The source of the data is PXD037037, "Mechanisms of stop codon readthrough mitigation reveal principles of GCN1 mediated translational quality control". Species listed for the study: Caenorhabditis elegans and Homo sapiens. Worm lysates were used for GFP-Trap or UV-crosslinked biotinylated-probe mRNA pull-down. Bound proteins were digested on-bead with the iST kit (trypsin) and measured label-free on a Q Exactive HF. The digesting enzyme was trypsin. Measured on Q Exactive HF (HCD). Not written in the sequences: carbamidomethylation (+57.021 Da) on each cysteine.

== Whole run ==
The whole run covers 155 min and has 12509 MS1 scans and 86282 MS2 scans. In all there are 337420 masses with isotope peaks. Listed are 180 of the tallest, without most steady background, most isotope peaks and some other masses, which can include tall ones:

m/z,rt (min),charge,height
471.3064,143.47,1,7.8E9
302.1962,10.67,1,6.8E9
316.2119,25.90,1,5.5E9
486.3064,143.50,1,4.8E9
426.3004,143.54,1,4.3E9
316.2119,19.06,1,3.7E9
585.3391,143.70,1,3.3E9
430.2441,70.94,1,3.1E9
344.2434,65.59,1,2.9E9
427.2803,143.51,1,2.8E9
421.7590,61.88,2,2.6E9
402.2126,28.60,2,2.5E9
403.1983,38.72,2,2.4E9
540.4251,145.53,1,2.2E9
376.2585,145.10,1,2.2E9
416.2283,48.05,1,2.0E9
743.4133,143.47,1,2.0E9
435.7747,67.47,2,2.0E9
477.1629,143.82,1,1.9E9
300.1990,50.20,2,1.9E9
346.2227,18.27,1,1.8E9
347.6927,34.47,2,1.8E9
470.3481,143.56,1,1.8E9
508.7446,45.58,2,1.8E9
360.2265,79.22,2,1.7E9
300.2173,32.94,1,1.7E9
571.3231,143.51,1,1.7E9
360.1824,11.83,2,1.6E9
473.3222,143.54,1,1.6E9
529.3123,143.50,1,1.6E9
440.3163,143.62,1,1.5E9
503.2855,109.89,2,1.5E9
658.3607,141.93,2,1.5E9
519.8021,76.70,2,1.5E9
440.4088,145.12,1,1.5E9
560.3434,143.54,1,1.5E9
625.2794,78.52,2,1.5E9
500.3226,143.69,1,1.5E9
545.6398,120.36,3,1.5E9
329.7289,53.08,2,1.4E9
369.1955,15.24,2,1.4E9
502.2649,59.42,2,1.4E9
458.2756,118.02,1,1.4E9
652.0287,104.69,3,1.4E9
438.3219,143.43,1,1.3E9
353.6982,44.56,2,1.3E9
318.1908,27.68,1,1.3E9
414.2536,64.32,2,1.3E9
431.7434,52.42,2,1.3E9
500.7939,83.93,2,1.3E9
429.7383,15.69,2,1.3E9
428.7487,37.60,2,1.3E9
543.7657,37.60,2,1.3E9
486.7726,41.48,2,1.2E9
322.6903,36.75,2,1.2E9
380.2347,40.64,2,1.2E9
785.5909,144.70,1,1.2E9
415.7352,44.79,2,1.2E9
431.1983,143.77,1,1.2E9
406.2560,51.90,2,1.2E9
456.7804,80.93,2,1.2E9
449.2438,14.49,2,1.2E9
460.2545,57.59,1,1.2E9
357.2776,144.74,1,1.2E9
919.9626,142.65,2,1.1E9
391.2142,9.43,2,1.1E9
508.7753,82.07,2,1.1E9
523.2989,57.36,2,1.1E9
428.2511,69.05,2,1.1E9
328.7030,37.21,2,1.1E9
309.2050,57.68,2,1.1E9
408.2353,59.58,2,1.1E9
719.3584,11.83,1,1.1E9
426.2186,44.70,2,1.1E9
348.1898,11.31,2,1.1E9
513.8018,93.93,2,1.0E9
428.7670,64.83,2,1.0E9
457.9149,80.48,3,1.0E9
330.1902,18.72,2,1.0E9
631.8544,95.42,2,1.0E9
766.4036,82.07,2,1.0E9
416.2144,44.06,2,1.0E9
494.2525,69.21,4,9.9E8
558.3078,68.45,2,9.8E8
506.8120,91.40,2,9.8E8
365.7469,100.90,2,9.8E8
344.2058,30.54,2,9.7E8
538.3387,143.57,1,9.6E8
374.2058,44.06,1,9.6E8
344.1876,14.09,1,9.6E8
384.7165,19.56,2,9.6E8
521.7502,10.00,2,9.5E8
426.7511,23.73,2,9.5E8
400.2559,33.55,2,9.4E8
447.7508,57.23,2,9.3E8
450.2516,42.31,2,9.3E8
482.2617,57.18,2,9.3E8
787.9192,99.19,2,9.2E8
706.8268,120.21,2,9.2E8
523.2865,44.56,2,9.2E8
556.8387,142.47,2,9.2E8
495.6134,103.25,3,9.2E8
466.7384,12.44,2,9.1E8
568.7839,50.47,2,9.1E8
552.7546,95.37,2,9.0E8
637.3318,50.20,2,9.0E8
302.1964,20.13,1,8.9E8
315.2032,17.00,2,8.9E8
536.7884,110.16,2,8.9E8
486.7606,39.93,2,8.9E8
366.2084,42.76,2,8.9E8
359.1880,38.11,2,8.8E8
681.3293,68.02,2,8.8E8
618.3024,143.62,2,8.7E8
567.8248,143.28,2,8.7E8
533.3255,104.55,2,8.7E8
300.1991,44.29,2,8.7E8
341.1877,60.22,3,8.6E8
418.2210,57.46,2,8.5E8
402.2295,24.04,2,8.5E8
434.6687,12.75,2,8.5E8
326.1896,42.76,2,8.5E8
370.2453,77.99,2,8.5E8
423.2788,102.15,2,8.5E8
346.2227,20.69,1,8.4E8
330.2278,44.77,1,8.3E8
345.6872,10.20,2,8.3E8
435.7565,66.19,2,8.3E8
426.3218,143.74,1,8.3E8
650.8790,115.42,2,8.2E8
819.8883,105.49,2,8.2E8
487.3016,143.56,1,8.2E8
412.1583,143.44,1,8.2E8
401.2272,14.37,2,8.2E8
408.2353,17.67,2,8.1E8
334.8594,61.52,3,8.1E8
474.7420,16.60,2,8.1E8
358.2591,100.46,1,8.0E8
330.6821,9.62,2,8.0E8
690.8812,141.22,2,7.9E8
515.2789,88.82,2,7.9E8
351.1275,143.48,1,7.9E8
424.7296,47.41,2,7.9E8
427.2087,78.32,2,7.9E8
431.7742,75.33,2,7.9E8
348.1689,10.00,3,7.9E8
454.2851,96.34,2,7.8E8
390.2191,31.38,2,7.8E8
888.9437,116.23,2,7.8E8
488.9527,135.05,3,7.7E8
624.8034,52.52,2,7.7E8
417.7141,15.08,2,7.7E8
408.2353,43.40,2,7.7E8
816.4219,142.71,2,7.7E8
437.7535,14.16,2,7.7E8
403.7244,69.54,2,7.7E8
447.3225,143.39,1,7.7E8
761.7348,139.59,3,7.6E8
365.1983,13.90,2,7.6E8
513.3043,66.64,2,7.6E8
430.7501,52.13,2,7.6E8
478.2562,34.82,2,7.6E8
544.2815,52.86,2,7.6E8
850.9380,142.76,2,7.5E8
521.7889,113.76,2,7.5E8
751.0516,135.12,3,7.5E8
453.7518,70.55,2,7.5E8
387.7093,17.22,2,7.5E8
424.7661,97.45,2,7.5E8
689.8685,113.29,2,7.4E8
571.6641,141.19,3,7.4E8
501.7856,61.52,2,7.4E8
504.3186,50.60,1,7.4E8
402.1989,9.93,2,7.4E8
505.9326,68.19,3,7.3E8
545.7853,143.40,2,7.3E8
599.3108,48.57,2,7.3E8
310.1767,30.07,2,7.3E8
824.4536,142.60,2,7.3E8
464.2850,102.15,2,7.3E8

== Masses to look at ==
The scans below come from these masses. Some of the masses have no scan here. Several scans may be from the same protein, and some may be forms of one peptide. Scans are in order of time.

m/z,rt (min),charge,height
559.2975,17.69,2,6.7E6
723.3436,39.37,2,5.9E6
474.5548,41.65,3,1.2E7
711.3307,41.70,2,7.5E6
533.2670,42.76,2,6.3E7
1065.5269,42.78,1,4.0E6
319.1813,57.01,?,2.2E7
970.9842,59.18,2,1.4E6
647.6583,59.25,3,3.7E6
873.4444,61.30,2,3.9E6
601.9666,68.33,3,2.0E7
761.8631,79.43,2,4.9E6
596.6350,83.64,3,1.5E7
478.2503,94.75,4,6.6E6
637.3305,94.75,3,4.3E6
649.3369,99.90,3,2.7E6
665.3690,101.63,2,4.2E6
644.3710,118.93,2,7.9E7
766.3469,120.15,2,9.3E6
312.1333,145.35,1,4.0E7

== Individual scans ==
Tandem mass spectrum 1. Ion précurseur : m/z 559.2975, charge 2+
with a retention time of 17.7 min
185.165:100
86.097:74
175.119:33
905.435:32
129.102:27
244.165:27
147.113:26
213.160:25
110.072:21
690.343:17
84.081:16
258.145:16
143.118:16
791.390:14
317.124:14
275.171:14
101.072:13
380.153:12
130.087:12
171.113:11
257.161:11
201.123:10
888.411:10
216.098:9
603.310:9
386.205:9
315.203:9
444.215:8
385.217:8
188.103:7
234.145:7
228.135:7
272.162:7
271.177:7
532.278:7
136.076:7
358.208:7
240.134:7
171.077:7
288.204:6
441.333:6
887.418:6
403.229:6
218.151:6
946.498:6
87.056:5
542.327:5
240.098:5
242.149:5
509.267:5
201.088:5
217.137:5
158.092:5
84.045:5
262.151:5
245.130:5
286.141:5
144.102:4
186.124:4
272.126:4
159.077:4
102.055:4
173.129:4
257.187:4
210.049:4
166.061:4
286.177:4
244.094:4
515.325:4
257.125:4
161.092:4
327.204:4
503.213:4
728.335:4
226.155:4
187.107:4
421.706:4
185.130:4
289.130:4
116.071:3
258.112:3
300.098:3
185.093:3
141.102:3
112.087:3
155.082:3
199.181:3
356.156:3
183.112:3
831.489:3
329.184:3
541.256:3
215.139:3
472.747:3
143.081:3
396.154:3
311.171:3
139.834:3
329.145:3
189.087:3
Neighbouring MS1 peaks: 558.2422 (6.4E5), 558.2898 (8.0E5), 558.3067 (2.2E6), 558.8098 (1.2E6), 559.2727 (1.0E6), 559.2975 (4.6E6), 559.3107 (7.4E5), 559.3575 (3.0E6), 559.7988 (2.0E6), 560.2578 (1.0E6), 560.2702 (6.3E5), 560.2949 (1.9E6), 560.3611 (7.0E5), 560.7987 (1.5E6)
Sequence: VINTSAEQQK (almost certain)
Peak labels: [(84.05, "imm E-H2O"), (84.08, "imm K-NH3"), (86.10, "imm L/I"), (87.06, "imm N"), (101.07, "imm Q"), (102.06, "imm E"), (129.10, "y1-H2O"), (130.09, "y1-NH3"), (147.11, "y1"), (159.08, "int(SA)"), (161.09, "int(TS-CO)"), (171.08, "int(TS-H2O)"), (185.17, "a2"), (188.10, "int(NT-CO)"), (189.09, "int(TS)"), (201.09, "int(AE)"), (213.16, "b2"), (216.10, "int(NT)"), (228.14, "int(IN)"), (257.13, "int(QQ)"), (257.16, "y2-H2O"), (258.15, "y2-NH3"), (275.17, "y2"), (311.17, "int(INT-H2O)"), (327.20, "b3"), (329.15, "int(AEQ)"), (329.18, "int(INT)"), (385.22, "y3-H2O"), (386.21, "y3-NH3"), (403.23, "y3"), (444.22, "y8-H2O^2+"), (532.28, "y4"), (603.31, "y5"), (690.34, "y6"), (791.39, "y7"), (887.42, "y8-H2O"), (888.41, "y8-NH3"), (905.44, "y8")]

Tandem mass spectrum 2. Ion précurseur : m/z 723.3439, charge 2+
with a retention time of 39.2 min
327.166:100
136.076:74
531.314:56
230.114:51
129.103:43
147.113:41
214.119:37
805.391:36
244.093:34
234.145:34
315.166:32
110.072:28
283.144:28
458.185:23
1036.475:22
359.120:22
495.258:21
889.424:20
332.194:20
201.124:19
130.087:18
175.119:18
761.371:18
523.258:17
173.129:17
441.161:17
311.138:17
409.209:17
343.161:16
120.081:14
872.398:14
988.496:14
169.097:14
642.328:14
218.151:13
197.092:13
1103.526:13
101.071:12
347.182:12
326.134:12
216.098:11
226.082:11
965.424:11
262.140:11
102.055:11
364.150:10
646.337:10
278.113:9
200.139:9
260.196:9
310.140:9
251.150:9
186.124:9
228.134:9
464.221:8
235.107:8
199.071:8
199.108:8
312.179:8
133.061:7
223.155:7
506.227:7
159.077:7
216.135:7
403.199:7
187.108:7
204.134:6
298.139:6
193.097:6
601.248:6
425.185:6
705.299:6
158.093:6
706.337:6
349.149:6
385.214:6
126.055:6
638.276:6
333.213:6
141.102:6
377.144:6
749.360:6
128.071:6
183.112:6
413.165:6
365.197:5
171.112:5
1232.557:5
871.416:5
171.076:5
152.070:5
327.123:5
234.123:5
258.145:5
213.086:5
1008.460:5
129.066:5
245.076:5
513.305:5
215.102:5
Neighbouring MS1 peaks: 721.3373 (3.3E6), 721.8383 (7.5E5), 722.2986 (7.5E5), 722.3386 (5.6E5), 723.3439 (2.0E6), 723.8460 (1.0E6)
Sequence: VNEDVQDDPTVSK (almost certain)
Peak labels: [(101.07, "imm Q"), (102.06, "imm E"), (129.10, "y1-H2O"), (130.09, "y1-NH3"), (147.11, "y1"), (186.12, "a2"), (197.09, "b2-NH3"), (214.12, "b2"), (216.14, "y2-H2O"), (234.15, "y2"), (315.17, "a3"), (326.13, "b3-NH3"), (333.21, "y3"), (343.16, "b3"), (359.12, "int(NED)"), (441.16, "b4-NH3"), (458.19, "b4"), (513.31, "y5-H2O"), (531.31, "y5"), (646.34, "y6"), (761.37, "y7"), (871.42, "y8-H2O"), (872.40, "y8-NH3"), (889.42, "y8"), (988.50, "y9"), (1103.53, "y10"), (1232.56, "y11")]

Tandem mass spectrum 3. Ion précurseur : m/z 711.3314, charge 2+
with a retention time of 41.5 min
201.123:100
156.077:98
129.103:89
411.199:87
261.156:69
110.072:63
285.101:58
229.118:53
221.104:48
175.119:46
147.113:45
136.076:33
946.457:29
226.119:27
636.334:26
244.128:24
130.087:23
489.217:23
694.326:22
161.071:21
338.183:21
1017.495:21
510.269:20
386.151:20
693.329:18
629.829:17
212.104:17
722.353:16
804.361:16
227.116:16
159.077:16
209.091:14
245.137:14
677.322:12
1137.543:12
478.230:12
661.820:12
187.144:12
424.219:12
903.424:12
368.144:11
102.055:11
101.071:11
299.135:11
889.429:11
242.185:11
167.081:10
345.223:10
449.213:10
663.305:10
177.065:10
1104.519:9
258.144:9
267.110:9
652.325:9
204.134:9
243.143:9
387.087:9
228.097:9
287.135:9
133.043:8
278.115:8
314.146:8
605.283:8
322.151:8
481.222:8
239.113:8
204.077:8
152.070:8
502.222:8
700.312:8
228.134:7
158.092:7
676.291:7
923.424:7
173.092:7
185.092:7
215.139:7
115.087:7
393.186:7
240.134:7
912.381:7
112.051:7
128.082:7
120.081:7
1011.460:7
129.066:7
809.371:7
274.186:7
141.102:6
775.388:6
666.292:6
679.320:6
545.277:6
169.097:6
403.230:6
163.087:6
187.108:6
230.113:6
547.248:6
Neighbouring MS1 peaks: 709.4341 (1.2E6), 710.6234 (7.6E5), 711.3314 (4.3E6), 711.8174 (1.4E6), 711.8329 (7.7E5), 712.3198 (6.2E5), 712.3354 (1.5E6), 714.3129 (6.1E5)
Sequence: M[Oxidation]HTINSPDVPSAH (highly likely)
Peak labels: [(110.07, "imm H"), (156.08, "y1"), (221.10, "b2-CH4SO"), (227.12, "y2"), (285.10, "b2"), (299.14, "int(NSP)"), (314.15, "y3"), (322.15, "b3-CH4SO"), (368.14, "b3-H2O"), (386.15, "b3"), (393.19, "y4-H2O"), (411.20, "y4"), (481.22, "b4-H2O"), (510.27, "y5"), (700.31, "b6"), (722.35, "y7"), (809.37, "y8"), (912.38, "b8"), (923.42, "y9"), (1011.46, "b9"), (1137.54, "y11")]

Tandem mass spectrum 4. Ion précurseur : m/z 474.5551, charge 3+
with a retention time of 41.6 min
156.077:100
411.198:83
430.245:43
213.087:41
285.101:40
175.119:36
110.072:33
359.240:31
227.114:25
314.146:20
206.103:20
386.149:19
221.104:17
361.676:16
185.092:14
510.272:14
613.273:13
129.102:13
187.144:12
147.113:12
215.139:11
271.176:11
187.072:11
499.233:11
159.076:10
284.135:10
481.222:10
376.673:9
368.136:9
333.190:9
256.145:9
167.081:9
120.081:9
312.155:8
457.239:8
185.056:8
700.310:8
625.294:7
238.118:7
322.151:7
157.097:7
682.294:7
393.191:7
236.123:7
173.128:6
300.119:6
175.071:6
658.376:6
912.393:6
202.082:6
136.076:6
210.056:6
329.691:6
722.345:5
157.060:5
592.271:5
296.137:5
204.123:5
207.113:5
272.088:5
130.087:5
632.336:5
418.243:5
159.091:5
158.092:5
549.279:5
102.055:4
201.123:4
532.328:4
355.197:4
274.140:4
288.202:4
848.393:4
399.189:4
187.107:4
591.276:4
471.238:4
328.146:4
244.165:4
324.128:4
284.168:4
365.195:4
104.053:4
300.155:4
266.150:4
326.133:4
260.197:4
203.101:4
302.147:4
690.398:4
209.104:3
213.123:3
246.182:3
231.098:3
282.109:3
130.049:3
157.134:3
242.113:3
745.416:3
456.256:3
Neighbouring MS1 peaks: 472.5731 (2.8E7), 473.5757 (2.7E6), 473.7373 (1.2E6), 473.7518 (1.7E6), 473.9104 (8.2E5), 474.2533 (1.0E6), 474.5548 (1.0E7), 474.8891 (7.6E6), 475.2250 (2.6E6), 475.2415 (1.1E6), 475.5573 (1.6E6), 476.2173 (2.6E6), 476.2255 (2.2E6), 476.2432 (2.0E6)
Same neutral mass as scan 3, in a different charge state and at about the same time. The peaks in common include that scan's b6, b8, y1, y2, y3, y4, y5 and y7.
Sequence: M[Oxidation]HTINSPDVPSAH (highly likely); alternatively MH[Oxidation]TINSPDVPSAH (less likely)
Peak labels under the best match: [(104.05, "imm M"), (110.07, "imm H"), (156.08, "y1"), (157.10, "int(SP-CO)"), (159.08, "int(SA)"), (167.08, "int(SP-H2O)"), (185.09, "int(SP)"), (187.14, "int(TI-CO)"), (202.08, "int(NS)"), (206.10, "y4^2+"), (209.10, "y2-H2O"), (213.09, "int(PD)"), (215.14, "int(TI)"), (221.10, "b2-CH4SO"), (227.11, "y2"), (282.11, "int(SPD-H2O)"), (285.10, "b2"), (296.14, "y3-H2O"), (300.12, "int(SPD)"), (312.16, "int(PDV)"), (314.15, "y3"), (322.15, "b3-CH4SO"), (355.20, "int(VPSA)"), (361.68, "y7^2+"), (368.14, "b3-H2O"), (386.15, "b3"), (393.19, "y4-H2O"), (399.19, "b7^2+"), (411.20, "y4"), (471.24, "a4"), (481.22, "b4-H2O"), (499.23, "b4"), (510.27, "y5"), (549.28, "b5-CH4SO"), (613.27, "b5"), (625.29, "y6"), (682.29, "b6-H2O"), (700.31, "b6"), (722.35, "y7"), (848.39, "b8-CH4SO"), (912.39, "b8")]

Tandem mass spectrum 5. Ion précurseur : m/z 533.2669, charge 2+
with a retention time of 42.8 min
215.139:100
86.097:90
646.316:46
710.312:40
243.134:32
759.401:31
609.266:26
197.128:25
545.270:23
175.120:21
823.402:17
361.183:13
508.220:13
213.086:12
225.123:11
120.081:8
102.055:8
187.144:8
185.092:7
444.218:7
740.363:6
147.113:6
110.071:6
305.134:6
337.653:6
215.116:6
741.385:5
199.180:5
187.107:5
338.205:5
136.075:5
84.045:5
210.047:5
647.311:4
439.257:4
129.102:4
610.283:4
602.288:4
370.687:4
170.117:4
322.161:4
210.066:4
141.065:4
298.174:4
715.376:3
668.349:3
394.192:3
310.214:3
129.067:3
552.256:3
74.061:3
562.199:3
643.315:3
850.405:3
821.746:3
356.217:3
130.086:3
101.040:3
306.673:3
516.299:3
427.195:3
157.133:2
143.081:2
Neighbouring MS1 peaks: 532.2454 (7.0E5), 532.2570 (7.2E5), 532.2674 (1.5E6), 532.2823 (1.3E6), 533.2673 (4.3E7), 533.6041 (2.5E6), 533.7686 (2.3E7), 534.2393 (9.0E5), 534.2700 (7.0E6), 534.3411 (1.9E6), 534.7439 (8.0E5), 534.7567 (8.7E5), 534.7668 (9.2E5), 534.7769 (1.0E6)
Sequence: ELLTTM[Oxidation]GER (almost certain)
Peak labels: [(74.06, "imm T"), (84.05, "imm E-H2O"), (86.10, "imm L/I"), (102.06, "a1"), (175.12, "y1"), (215.14, "a2"), (225.12, "b2-H2O"), (243.13, "b2"), (305.13, "y5^2+"), (338.21, "b3-H2O"), (356.22, "b3"), (361.18, "y3"), (439.26, "b4-H2O"), (444.22, "y4-CH4SO"), (508.22, "y4"), (545.27, "y5-CH4SO"), (609.27, "y5"), (646.32, "y6-CH4SO"), (710.31, "y6"), (759.40, "y7-CH4SO"), (823.40, "y7")]

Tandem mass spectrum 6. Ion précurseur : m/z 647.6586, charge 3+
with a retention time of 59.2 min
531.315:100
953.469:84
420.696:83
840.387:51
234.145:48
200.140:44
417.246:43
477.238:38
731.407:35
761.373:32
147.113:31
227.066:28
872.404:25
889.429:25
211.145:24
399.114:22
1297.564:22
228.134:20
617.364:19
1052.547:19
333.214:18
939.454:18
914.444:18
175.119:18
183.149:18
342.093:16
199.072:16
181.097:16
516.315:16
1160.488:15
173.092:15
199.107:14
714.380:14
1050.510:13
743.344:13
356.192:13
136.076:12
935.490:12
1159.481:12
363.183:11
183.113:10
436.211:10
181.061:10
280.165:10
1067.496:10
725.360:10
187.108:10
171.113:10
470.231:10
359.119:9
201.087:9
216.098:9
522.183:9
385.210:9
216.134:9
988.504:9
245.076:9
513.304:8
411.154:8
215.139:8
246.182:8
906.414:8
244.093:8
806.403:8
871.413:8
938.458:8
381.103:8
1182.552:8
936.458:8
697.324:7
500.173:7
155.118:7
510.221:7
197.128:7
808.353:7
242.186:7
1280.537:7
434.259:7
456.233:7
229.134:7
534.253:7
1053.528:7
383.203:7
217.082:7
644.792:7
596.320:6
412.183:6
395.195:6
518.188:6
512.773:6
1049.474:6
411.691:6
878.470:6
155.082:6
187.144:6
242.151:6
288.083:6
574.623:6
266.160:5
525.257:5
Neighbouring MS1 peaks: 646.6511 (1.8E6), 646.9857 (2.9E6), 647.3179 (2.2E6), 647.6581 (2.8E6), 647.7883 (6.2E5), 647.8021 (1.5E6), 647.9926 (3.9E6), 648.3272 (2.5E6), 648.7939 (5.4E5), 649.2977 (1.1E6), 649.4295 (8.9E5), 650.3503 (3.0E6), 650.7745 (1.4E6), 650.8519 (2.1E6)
Against scan 2, this peptide measures about 495.28 Da heavier. Recurring here: that scan's y1, y2, y3, y5, y7, y8 and y9. Shifted by that mass: scan 2's b4 to 953.47 (b8 here).
Sequence: LPERVNEDVQDDPTVSK (almost certain)
Peak labels: [(147.11, "y1"), (183.15, "a2"), (211.15, "b2"), (216.13, "y2-H2O"), (234.15, "y2"), (266.16, "y5^2+"), (333.21, "y3"), (359.12, "int(NED)"), (383.20, "int(PER)"), (385.21, "int(PTVS)"), (434.26, "y4"), (436.21, "y8-H2O^2+"), (477.24, "b8^2+"), (513.30, "y5-H2O"), (531.32, "y5"), (596.32, "int(PERVN)"), (697.32, "b12-NH3^2+"), (725.36, "int(PERVNE)"), (761.37, "y7"), (871.41, "y8-H2O"), (872.40, "y8-NH3"), (889.43, "y8"), (914.44, "y16^2+"), (953.47, "b8"), (988.50, "y9"), (1052.55, "b9")]
Looks chimeric with: EDDGFNTVGNVK, 2+, precursor 647.80. Ions: b2 245.08, y2 246.18, y4 417.25, y5 516.32, y6 617.36, y7 731.41, y8 878.47, y9 935.49

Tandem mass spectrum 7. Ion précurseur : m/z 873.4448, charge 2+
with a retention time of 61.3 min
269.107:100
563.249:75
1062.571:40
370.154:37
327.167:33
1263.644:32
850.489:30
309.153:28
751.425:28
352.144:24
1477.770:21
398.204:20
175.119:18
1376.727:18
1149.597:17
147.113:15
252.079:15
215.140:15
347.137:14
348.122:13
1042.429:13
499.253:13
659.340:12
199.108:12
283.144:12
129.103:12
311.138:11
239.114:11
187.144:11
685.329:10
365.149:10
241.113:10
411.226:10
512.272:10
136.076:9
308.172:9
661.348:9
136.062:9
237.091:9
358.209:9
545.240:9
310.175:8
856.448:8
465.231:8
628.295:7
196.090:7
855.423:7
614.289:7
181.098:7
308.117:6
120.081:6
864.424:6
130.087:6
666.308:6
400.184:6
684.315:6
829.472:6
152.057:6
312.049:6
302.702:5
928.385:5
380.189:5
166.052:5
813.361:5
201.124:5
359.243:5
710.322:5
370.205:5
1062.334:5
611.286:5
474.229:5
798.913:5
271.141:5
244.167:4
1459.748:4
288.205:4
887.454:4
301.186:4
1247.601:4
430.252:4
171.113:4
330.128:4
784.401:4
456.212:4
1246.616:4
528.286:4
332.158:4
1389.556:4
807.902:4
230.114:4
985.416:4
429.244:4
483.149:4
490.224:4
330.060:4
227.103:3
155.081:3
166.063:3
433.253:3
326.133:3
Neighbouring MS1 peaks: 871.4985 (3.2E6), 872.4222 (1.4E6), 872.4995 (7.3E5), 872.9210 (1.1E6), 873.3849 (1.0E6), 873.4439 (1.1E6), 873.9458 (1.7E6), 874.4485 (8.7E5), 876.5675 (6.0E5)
Sequence: MHTINSPDVPSAHAIR (almost certain)
Peak labels: [(175.12, "y1"), (241.11, "a2"), (269.11, "b2"), (288.21, "y2"), (352.14, "b3-H2O"), (359.24, "y3"), (370.15, "b3"), (465.23, "b4-H2O"), (666.31, "b6-H2O"), (684.32, "b6"), (751.43, "y7"), (798.91, "y15-H2O^2+"), (850.49, "y8"), (1062.57, "y10"), (1149.60, "y11"), (1246.62, "y12-NH3"), (1263.64, "y12"), (1376.73, "y13"), (1459.75, "y14-H2O"), (1477.77, "y14")]

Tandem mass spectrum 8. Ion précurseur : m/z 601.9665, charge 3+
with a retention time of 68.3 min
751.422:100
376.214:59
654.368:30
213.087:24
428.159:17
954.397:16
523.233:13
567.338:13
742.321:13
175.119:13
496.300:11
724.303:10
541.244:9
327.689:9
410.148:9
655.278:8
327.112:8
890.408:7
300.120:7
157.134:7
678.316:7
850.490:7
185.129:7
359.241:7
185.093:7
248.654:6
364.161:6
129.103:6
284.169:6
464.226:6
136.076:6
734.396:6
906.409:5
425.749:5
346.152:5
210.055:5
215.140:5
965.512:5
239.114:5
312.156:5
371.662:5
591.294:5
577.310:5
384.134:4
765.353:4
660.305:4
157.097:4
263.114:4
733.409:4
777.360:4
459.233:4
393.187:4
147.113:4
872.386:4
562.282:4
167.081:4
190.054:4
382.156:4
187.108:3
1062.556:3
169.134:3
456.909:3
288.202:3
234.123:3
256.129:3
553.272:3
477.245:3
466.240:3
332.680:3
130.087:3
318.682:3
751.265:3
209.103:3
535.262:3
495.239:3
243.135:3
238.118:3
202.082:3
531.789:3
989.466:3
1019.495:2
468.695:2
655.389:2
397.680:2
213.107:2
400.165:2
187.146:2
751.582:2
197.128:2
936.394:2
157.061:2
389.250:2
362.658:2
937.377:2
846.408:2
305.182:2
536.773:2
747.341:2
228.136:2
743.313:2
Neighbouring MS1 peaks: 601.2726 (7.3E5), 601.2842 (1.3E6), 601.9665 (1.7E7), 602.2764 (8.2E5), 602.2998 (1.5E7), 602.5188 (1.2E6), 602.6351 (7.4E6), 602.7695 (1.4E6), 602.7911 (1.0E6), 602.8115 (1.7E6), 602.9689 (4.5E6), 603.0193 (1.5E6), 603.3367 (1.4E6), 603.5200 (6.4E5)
Against scan 7, the neutral mass is about 58.00 Da heavier. The peaks in common include that scan's y1, y2, y3, y7, y8 and y10. Shifted by that mass: that scan's b2 to 327.11, b3 to 428.16, b6 to 742.32.
Sequence: [Acetyl]-M[Oxidation]HTINSPDVPSAHAIR (almost certain)
Peak labels: [(157.10, "int(SP-CO)"), (167.08, "int(SP-H2O)"), (169.13, "int(VP-CO)"), (175.12, "y1"), (185.09, "int(SP)"), (187.15, "int(TI-CO)"), (190.05, "b1"), (197.13, "int(VP)"), (202.08, "int(NS)"), (209.10, "int(AH)"), (213.09, "int(PD)"), (215.14, "int(TI)"), (228.14, "int(IN)"), (238.12, "int(PSA-H2O)"), (239.11, "int(HT)"), (248.65, "y4^2+"), (256.13, "int(PSA)"), (263.11, "b2-CH4SO"), (284.17, "y5^2+"), (288.20, "y2"), (300.12, "int(SPD)"), (312.16, "int(PDV)"), (318.68, "y6-H2O^2+"), (327.11, "b2"), (327.69, "y6^2+"), (359.24, "y3"), (362.66, "b6-H2O^2+"), (364.16, "b3-CH4SO"), (371.66, "b6^2+"), (376.21, "y7^2+"), (393.19, "int(PSAH)"), (400.17, "a3"), (410.15, "b3-H2O"), (425.75, "y8^2+"), (428.16, "b3"), (464.23, "int(PSAHA)"), (466.24, "int(HTIN)"), (468.70, "b8-H2O^2+"), (477.25, "b4-CH4SO"), (496.30, "y4"), (523.23, "b4-H2O"), (531.79, "y10^2+"), (541.24, "b4"), (567.34, "y5"), (577.31, "int(PSAHAI)"), (654.37, "y6"), (655.28, "b5"), (724.30, "b6-H2O"), (733.41, "y7-H2O"), (734.40, "y7-NH3"), (742.32, "b6"), (751.42, "y7"), (850.49, "y8"), (936.39, "b8-H2O"), (937.38, "b8-NH3"), (954.40, "b8"), (965.51, "y9"), (989.47, "b9-CH4SO"), (1062.56, "y10")]
Looks chimeric with: ALIEVDEEGTK, 2+, precursor 602.31. Ions: y1 147.11, b2 185.13, y3 305.18, y7 777.36, y8 906.41, y9 1019.50

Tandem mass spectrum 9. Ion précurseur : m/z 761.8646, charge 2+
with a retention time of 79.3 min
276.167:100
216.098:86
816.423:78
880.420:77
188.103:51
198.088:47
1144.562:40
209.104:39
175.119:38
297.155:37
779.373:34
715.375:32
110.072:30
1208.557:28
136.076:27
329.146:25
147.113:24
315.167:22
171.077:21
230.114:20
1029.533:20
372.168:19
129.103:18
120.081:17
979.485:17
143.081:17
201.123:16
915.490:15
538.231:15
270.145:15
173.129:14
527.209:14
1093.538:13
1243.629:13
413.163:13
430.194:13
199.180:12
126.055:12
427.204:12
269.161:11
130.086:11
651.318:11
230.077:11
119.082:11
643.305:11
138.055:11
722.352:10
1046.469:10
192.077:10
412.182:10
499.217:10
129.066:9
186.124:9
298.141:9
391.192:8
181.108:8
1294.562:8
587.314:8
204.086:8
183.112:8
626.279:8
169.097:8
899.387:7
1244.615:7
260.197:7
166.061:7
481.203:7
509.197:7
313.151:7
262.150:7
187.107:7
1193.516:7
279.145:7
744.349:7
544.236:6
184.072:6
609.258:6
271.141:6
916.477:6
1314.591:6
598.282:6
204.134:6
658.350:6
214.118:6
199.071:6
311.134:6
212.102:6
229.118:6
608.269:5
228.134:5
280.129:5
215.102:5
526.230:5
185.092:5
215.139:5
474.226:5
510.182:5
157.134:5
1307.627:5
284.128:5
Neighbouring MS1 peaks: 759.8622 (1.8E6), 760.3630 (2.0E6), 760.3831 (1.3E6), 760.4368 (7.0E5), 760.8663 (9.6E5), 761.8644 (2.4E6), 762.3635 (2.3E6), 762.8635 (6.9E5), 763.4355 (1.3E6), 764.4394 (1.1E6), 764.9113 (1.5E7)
Sequence: NTVDNVTGAIM[Oxidation]DTR (almost certain)
Peak labels: [(129.07, "int(GA)"), (173.13, "int(TV-CO)"), (175.12, "y1"), (183.11, "int(TV-H2O)"), (186.12, "int(NV-CO)"), (187.11, "int(VD-CO)"), (188.10, "a2"), (198.09, "b2-H2O"), (199.07, "b2-NH3"), (201.12, "int(TV)"), (212.10, "int(TGA-H2O)"), (214.12, "int(NV)"), (215.10, "int(VD)"), (216.10, "b2"), (230.08, "int(DN)"), (230.11, "int(TGA)"), (276.17, "y2"), (297.16, "b3-H2O"), (298.14, "b3-NH3"), (315.17, "b3"), (329.15, "int(VDN)"), (391.19, "y3"), (412.18, "b4-H2O"), (413.16, "b4-NH3"), (430.19, "b4"), (526.23, "b5-H2O"), (527.21, "b5-NH3"), (538.23, "y4"), (544.24, "b5"), (587.31, "y5-CH4SO"), (626.28, "b6-NH3"), (643.31, "b6"), (651.32, "y5"), (658.35, "y6-CH4SO"), (715.38, "y7-CH4SO"), (722.35, "y6"), (744.35, "b7"), (779.37, "y7"), (816.42, "y8-CH4SO"), (880.42, "y8"), (915.49, "y9-CH4SO"), (979.49, "y9"), (1029.53, "y10-CH4SO"), (1093.54, "y10"), (1144.56, "y11-CH4SO"), (1208.56, "y11"), (1243.63, "y12-CH4SO"), (1307.63, "y12")]

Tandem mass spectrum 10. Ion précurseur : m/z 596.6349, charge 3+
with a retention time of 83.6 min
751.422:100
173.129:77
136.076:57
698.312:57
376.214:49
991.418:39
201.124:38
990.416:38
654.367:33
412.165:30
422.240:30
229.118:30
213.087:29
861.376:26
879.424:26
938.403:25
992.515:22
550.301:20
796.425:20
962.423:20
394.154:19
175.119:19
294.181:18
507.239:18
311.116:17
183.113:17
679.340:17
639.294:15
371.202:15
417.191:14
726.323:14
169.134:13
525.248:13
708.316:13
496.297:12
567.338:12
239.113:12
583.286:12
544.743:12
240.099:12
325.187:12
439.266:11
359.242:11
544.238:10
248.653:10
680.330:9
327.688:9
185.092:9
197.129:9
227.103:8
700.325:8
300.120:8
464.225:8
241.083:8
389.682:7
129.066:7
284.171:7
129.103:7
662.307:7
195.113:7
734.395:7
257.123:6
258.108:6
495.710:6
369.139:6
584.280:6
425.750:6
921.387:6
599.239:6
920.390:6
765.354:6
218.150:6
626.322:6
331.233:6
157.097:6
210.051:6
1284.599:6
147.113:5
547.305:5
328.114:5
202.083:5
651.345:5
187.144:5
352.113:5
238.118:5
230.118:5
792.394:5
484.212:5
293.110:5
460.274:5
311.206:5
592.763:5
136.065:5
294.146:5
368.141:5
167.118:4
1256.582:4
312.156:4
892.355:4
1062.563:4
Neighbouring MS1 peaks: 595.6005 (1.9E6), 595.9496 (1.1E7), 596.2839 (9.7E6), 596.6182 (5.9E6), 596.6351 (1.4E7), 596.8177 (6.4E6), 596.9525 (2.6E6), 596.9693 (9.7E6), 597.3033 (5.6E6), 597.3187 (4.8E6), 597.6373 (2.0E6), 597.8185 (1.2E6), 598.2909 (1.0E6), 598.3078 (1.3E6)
Against scan 8, the neutral mass is about 15.99 Da lighter. Recurring here: that scan's y5, y5^2+, y6, y6^2+, y7, y7^2+, y8^2+ and y10. Moved by the same mass: that scan's b2 to 311.12, b3 to 412.17, b4 to 525.25, b5 to 639.29, b6 to 726.32.
Sequence: [Acetyl]-MHTINSPDVPSAHAIR (almost certain)
Peak labels: [(175.12, "y1"), (248.65, "y4^2+"), (284.17, "y5^2+"), (293.11, "b2-H2O"), (300.12, "int(SPD)"), (311.12, "b2"), (312.16, "int(PDV)"), (327.69, "y6^2+"), (359.24, "y3"), (376.21, "y7^2+"), (394.15, "b3-H2O"), (412.17, "b3"), (425.75, "y8^2+"), (464.23, "int(PSAHA)"), (496.30, "y4"), (507.24, "b4-H2O"), (525.25, "b4"), (567.34, "y5"), (639.29, "b5"), (654.37, "y6"), (708.32, "b6-H2O"), (726.32, "b6"), (734.40, "y7-NH3"), (751.42, "y7"), (920.39, "b8-H2O"), (921.39, "b8-NH3"), (938.40, "b8"), (1062.56, "y10")]
Looks chimeric with: VDRPDDYEPPVQQEV, 3+, precursor 595.95. Ions: b3 371.20, b5 583.29, b6 698.31, y7 796.43, b7 861.38, b8 990.42

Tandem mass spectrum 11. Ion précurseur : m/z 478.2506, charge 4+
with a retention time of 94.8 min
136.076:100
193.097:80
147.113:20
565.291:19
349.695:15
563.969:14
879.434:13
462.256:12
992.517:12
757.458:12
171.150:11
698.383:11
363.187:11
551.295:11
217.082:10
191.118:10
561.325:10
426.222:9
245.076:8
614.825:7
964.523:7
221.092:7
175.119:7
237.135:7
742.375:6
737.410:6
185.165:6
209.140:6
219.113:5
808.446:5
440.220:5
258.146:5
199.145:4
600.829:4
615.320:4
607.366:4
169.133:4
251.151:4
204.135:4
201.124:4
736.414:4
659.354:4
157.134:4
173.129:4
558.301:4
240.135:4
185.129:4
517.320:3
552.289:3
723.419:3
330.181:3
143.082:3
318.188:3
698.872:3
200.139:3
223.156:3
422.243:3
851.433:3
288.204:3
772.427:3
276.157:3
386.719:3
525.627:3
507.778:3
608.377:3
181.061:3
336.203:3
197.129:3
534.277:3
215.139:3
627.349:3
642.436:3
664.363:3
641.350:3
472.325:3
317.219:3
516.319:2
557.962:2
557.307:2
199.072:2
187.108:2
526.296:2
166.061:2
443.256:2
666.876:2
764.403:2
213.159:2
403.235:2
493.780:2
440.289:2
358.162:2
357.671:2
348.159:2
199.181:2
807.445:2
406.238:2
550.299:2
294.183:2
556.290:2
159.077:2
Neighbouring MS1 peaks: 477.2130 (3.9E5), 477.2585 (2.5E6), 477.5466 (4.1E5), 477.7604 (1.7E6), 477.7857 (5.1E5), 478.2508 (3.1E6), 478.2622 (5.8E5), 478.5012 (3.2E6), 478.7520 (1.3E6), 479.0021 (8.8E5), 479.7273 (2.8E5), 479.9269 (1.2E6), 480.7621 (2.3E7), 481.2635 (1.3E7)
Sequence: GYDELIRDHIHVVSEK (almost certain)
Peak labels: [(136.08, "imm Y"), (147.11, "y1"), (171.15, "int(VV-CO)"), (187.11, "int(VS)"), (193.10, "a2"), (199.07, "int(SE-H2O)"), (199.15, "int(VV)"), (209.14, "int(HV-CO)"), (217.08, "int(SE)"), (221.09, "b2"), (223.16, "int(HI-CO)"), (237.14, "int(HV)"), (245.08, "int(DE)"), (251.15, "int(HI)"), (258.15, "y2-H2O"), (276.16, "y2"), (336.20, "int(HVV)"), (349.70, "y6^2+"), (358.16, "int(DEL)"), (363.19, "y3"), (406.24, "y7^2+"), (462.26, "y4"), (525.63, "y13^3+"), (561.33, "y5"), (563.97, "y14^3+"), (666.88, "y11^2+"), (698.38, "y6"), (723.42, "y12^2+")]

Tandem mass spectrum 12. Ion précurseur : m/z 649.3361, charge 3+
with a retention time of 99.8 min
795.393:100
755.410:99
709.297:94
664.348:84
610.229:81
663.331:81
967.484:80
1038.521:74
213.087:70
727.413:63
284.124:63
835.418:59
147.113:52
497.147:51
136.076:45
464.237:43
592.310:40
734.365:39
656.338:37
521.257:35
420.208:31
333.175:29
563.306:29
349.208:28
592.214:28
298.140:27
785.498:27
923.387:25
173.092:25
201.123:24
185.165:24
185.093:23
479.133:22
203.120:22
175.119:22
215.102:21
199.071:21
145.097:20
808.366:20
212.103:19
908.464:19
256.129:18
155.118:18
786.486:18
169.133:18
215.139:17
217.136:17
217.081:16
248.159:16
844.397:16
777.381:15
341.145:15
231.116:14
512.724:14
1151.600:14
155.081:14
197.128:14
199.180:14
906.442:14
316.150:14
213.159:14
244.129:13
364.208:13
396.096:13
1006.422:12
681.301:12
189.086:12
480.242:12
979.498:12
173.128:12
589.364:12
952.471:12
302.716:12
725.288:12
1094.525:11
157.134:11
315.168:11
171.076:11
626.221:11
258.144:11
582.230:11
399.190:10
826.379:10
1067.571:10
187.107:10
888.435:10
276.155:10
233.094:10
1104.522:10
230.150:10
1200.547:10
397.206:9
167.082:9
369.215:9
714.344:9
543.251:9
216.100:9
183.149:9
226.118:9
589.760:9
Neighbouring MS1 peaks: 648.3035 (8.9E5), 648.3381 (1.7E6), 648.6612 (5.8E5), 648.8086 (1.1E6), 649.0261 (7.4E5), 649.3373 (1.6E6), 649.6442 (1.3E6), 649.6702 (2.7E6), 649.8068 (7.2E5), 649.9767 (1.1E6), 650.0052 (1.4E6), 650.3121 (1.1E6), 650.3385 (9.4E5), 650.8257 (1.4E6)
Sequence: IVDRDGVPDAIMTVDTTK (almost certain)
Peak labels: [(147.11, "y1"), (185.17, "a2"), (213.16, "b2"), (230.15, "y2-H2O"), (248.16, "y2"), (284.12, "int(PDA)"), (298.14, "int(TVD-H2O)"), (316.15, "int(TVD)"), (349.21, "y3"), (397.21, "int(PDAI)"), (464.24, "y4"), (563.31, "y5"), (656.34, "b6"), (664.35, "y6"), (727.41, "a7"), (755.41, "b7"), (777.38, "y7-H2O"), (795.39, "y7"), (835.42, "b8-NH3"), (908.46, "y8"), (967.48, "b9"), (979.50, "y9"), (1038.52, "b10"), (1094.53, "y10"), (1151.60, "b11")]

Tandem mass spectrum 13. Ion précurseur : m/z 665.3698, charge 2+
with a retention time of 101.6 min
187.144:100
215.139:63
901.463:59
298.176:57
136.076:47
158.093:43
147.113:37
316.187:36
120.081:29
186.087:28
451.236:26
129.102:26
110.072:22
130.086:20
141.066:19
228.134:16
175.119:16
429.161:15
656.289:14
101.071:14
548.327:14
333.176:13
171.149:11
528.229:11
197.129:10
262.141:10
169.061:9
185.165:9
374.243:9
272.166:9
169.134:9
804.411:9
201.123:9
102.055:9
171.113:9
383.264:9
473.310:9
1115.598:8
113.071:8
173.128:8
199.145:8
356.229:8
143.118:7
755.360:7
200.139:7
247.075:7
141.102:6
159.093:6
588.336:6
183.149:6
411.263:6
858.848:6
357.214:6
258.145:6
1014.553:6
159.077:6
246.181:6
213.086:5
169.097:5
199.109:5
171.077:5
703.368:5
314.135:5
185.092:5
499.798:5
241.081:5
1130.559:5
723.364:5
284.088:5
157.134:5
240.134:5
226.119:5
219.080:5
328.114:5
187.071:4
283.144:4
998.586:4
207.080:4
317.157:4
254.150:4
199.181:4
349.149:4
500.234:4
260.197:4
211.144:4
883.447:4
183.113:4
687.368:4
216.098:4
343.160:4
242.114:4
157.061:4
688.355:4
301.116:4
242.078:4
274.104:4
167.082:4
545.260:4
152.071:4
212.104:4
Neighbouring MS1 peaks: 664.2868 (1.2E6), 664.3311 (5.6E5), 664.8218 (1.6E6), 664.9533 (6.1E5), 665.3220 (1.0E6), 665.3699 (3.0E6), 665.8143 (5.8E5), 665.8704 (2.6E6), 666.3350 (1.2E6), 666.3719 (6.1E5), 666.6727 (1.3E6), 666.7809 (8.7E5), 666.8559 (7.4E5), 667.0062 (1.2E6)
Sequence: TLTLPTDDVQVK (almost certain)
Peak labels: [(101.07, "imm Q"), (129.10, "y1-H2O"), (130.09, "y1-NH3"), (147.11, "y1"), (171.11, "int(PT-CO)"), (183.15, "int(LP-CO)"), (187.14, "a2"), (197.13, "b2-H2O"), (199.11, "int(PT)"), (200.14, "int(VQ-CO)"), (211.14, "int(LP)"), (215.14, "b2"), (228.13, "int(VQ)"), (246.18, "y2"), (298.18, "b3-H2O"), (314.14, "int(PTD)"), (316.19, "b3"), (343.16, "int(DVQ)"), (356.23, "y3-H2O"), (357.21, "y3-NH3"), (374.24, "y3"), (411.26, "b4-H2O"), (429.16, "int(PTDD)"), (451.24, "y8^2+"), (473.31, "y4"), (528.23, "int(PTDDV)"), (588.34, "y5"), (656.29, "int(PTDDVQ)"), (703.37, "y6"), (804.41, "y7"), (883.45, "y8-H2O"), (901.46, "y8"), (1014.55, "y9"), (1115.60, "y10")]

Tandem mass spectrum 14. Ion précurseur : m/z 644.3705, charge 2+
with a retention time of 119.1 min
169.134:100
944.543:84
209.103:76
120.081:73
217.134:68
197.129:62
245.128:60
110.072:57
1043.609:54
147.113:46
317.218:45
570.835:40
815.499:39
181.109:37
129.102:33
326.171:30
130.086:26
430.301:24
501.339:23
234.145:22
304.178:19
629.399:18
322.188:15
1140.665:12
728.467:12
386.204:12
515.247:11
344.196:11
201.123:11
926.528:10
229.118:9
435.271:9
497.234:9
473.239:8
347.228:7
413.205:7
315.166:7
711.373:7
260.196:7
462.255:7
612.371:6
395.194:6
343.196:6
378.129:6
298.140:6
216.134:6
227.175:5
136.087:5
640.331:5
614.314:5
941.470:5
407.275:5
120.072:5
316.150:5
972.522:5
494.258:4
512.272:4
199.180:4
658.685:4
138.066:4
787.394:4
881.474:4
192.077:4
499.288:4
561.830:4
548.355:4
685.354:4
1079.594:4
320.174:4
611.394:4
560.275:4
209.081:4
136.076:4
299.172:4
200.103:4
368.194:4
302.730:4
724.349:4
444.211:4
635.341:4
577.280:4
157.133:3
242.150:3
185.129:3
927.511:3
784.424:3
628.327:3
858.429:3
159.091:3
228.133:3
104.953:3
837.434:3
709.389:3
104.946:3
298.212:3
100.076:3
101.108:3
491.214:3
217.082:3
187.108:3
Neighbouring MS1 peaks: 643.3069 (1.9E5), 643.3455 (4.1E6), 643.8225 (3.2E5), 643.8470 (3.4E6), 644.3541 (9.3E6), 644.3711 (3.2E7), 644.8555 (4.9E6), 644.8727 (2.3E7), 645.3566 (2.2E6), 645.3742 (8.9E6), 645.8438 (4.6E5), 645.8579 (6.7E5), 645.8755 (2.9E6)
Sequence: FPVESVQAIGLK (almost certain)
Peak labels: [(101.11, "imm K"), (120.08, "imm F"), (129.10, "y1-H2O"), (130.09, "y1-NH3"), (147.11, "y1"), (157.13, "int(AI-CO)"), (169.13, "int(PV-CO)"), (185.13, "int(AI)"), (187.11, "int(SV)"), (197.13, "int(PV)"), (200.10, "int(QA)"), (201.12, "int(VE-CO)"), (217.08, "int(ES)"), (217.13, "a2"), (228.13, "int(VQ)"), (229.12, "int(VE)"), (242.15, "int(AIG)"), (245.13, "b2"), (260.20, "y2"), (298.14, "int(VES-H2O)"), (299.17, "int(VQA)"), (315.17, "int(SVQ)"), (316.15, "int(VES)"), (317.22, "y3"), (326.17, "int(PVE)"), (344.20, "b3"), (386.20, "int(SVQA)"), (413.21, "int(PVES)"), (430.30, "y4"), (444.21, "int(ESVQ)"), (473.24, "b4"), (501.34, "y5"), (512.27, "int(PVESV)"), (560.28, "b5"), (561.83, "y11-H2O^2+"), (570.84, "y11^2+"), (612.37, "y6-NH3"), (629.40, "y6"), (640.33, "int(PVESVQ)"), (728.47, "y7"), (787.39, "b7"), (815.50, "y8"), (858.43, "b8"), (926.53, "y9-H2O"), (927.51, "y9-NH3"), (944.54, "y9"), (1043.61, "y10"), (1140.67, "y11")]
Looks chimeric with: HALIIYDDLSK, 2+, precursor 644.35. Ions: b2 209.10, y2 234.15, b3 322.19, y3 347.23, b4 435.27, y4 462.26, b5 548.36, y5 577.28, b8 941.47, y9 1079.59

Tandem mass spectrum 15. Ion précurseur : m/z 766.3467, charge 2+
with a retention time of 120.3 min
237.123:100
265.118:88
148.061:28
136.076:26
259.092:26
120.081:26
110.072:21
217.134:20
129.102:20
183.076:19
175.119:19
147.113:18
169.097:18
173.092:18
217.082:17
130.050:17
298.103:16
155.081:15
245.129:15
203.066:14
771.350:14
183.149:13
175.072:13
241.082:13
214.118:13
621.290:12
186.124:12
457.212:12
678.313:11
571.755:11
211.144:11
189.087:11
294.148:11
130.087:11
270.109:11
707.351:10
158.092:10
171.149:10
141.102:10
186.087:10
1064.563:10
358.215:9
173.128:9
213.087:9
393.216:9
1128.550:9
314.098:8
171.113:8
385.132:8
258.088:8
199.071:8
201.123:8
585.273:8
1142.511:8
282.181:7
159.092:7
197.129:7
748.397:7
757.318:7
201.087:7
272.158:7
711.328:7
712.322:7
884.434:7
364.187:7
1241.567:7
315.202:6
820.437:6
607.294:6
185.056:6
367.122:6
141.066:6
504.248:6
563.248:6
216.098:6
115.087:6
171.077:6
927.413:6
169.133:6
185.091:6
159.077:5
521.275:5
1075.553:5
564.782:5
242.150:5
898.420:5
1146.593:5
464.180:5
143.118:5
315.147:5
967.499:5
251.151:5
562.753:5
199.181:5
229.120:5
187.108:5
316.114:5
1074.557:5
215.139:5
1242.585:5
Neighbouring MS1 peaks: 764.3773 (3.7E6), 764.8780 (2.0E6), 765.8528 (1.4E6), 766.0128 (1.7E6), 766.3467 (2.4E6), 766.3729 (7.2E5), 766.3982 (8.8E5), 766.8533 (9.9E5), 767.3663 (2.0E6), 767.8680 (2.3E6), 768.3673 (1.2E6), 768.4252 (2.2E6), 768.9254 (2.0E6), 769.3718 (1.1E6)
Sequence: EADSPFLWQYM[Oxidation]K via the M+1 peak (highly likely)
Peak labels: [(120.08, "imm F"), (129.10, "y1-H2O"), (130.09, "y1-NH3"), (136.08, "imm Y"), (147.11, "y1"), (159.09, "imm W"), (173.09, "a2"), (183.08, "b2-H2O"), (201.09, "b2"), (294.15, "y2"), (298.10, "b3-H2O"), (316.11, "b3"), (385.13, "b4-H2O"), (393.22, "y3-CH4SO"), (457.21, "y3"), (521.28, "y4-CH4SO"), (564.78, "y8^2+"), (585.27, "y4"), (707.35, "y5-CH4SO"), (771.35, "y5"), (820.44, "y6-CH4SO"), (884.43, "y6"), (967.50, "y7-CH4SO"), (1064.56, "y8-CH4SO"), (1128.55, "y8")]

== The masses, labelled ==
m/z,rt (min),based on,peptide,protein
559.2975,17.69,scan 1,VINTSAEQQK,SHSP domain-containing protein (A0A1I6CMC9)
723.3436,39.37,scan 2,VNEDVQDDPTVSK,teg-4
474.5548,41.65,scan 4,M[Oxidation]HTINSPDVPSAH (site uncertain),lec-8
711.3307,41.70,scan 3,M[Oxidation]HTINSPDVPSAH,lec-8
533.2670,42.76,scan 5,ELLTTM[Oxidation]GER,mlc-4
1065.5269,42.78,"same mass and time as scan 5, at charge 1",ELLTTM[Oxidation]GER,mlc-4
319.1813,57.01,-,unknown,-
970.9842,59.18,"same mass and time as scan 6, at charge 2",LPERVNEDVQDDPTVSK,teg-4
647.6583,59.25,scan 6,LPERVNEDVQDDPTVSK,teg-4
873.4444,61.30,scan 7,MHTINSPDVPSAHAIR,lec-8
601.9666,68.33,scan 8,[Acetyl]-M[Oxidation]HTINSPDVPSAHAIR,lec-8
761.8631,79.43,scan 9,NTVDNVTGAIM[Oxidation]DTR,teg-4
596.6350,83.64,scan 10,[Acetyl]-MHTINSPDVPSAHAIR,lec-8
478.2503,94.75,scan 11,GYDELIRDHIHVVSEK,agl-1
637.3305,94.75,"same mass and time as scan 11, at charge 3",GYDELIRDHIHVVSEK,agl-1
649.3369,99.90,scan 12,IVDRDGVPDAIMTVDTTK,nrde-3
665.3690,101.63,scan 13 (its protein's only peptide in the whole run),TLTLPTDDVQVK,prp-4 (rests on one peptide)
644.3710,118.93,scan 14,FPVESVQAIGLK,lec-8
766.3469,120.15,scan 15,EADSPFLWQYM[Oxidation]K via the M+1 peak,agl-1
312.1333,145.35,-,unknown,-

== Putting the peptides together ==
- Scans 2, 6 and 9: 3 peptides of Splicing factor 3B subunit 3 (teg-4, O44985). These scans cover residues 670-683 and 1061-1077 of its 1220 residues.
- Scans 3, 4, 7, 8, 10 and 14: 3 peptides of Probable galaptin lec-8 (lec-8, Q09610). These scans cover residues 1-16 and 116-127 of its 180 residues.
- Scans 11 and 15: 2 peptides of Glycogen debranching enzyme (agl-1, O62334). These scans cover residues 490-501 and 650-665 of its 1467 residues.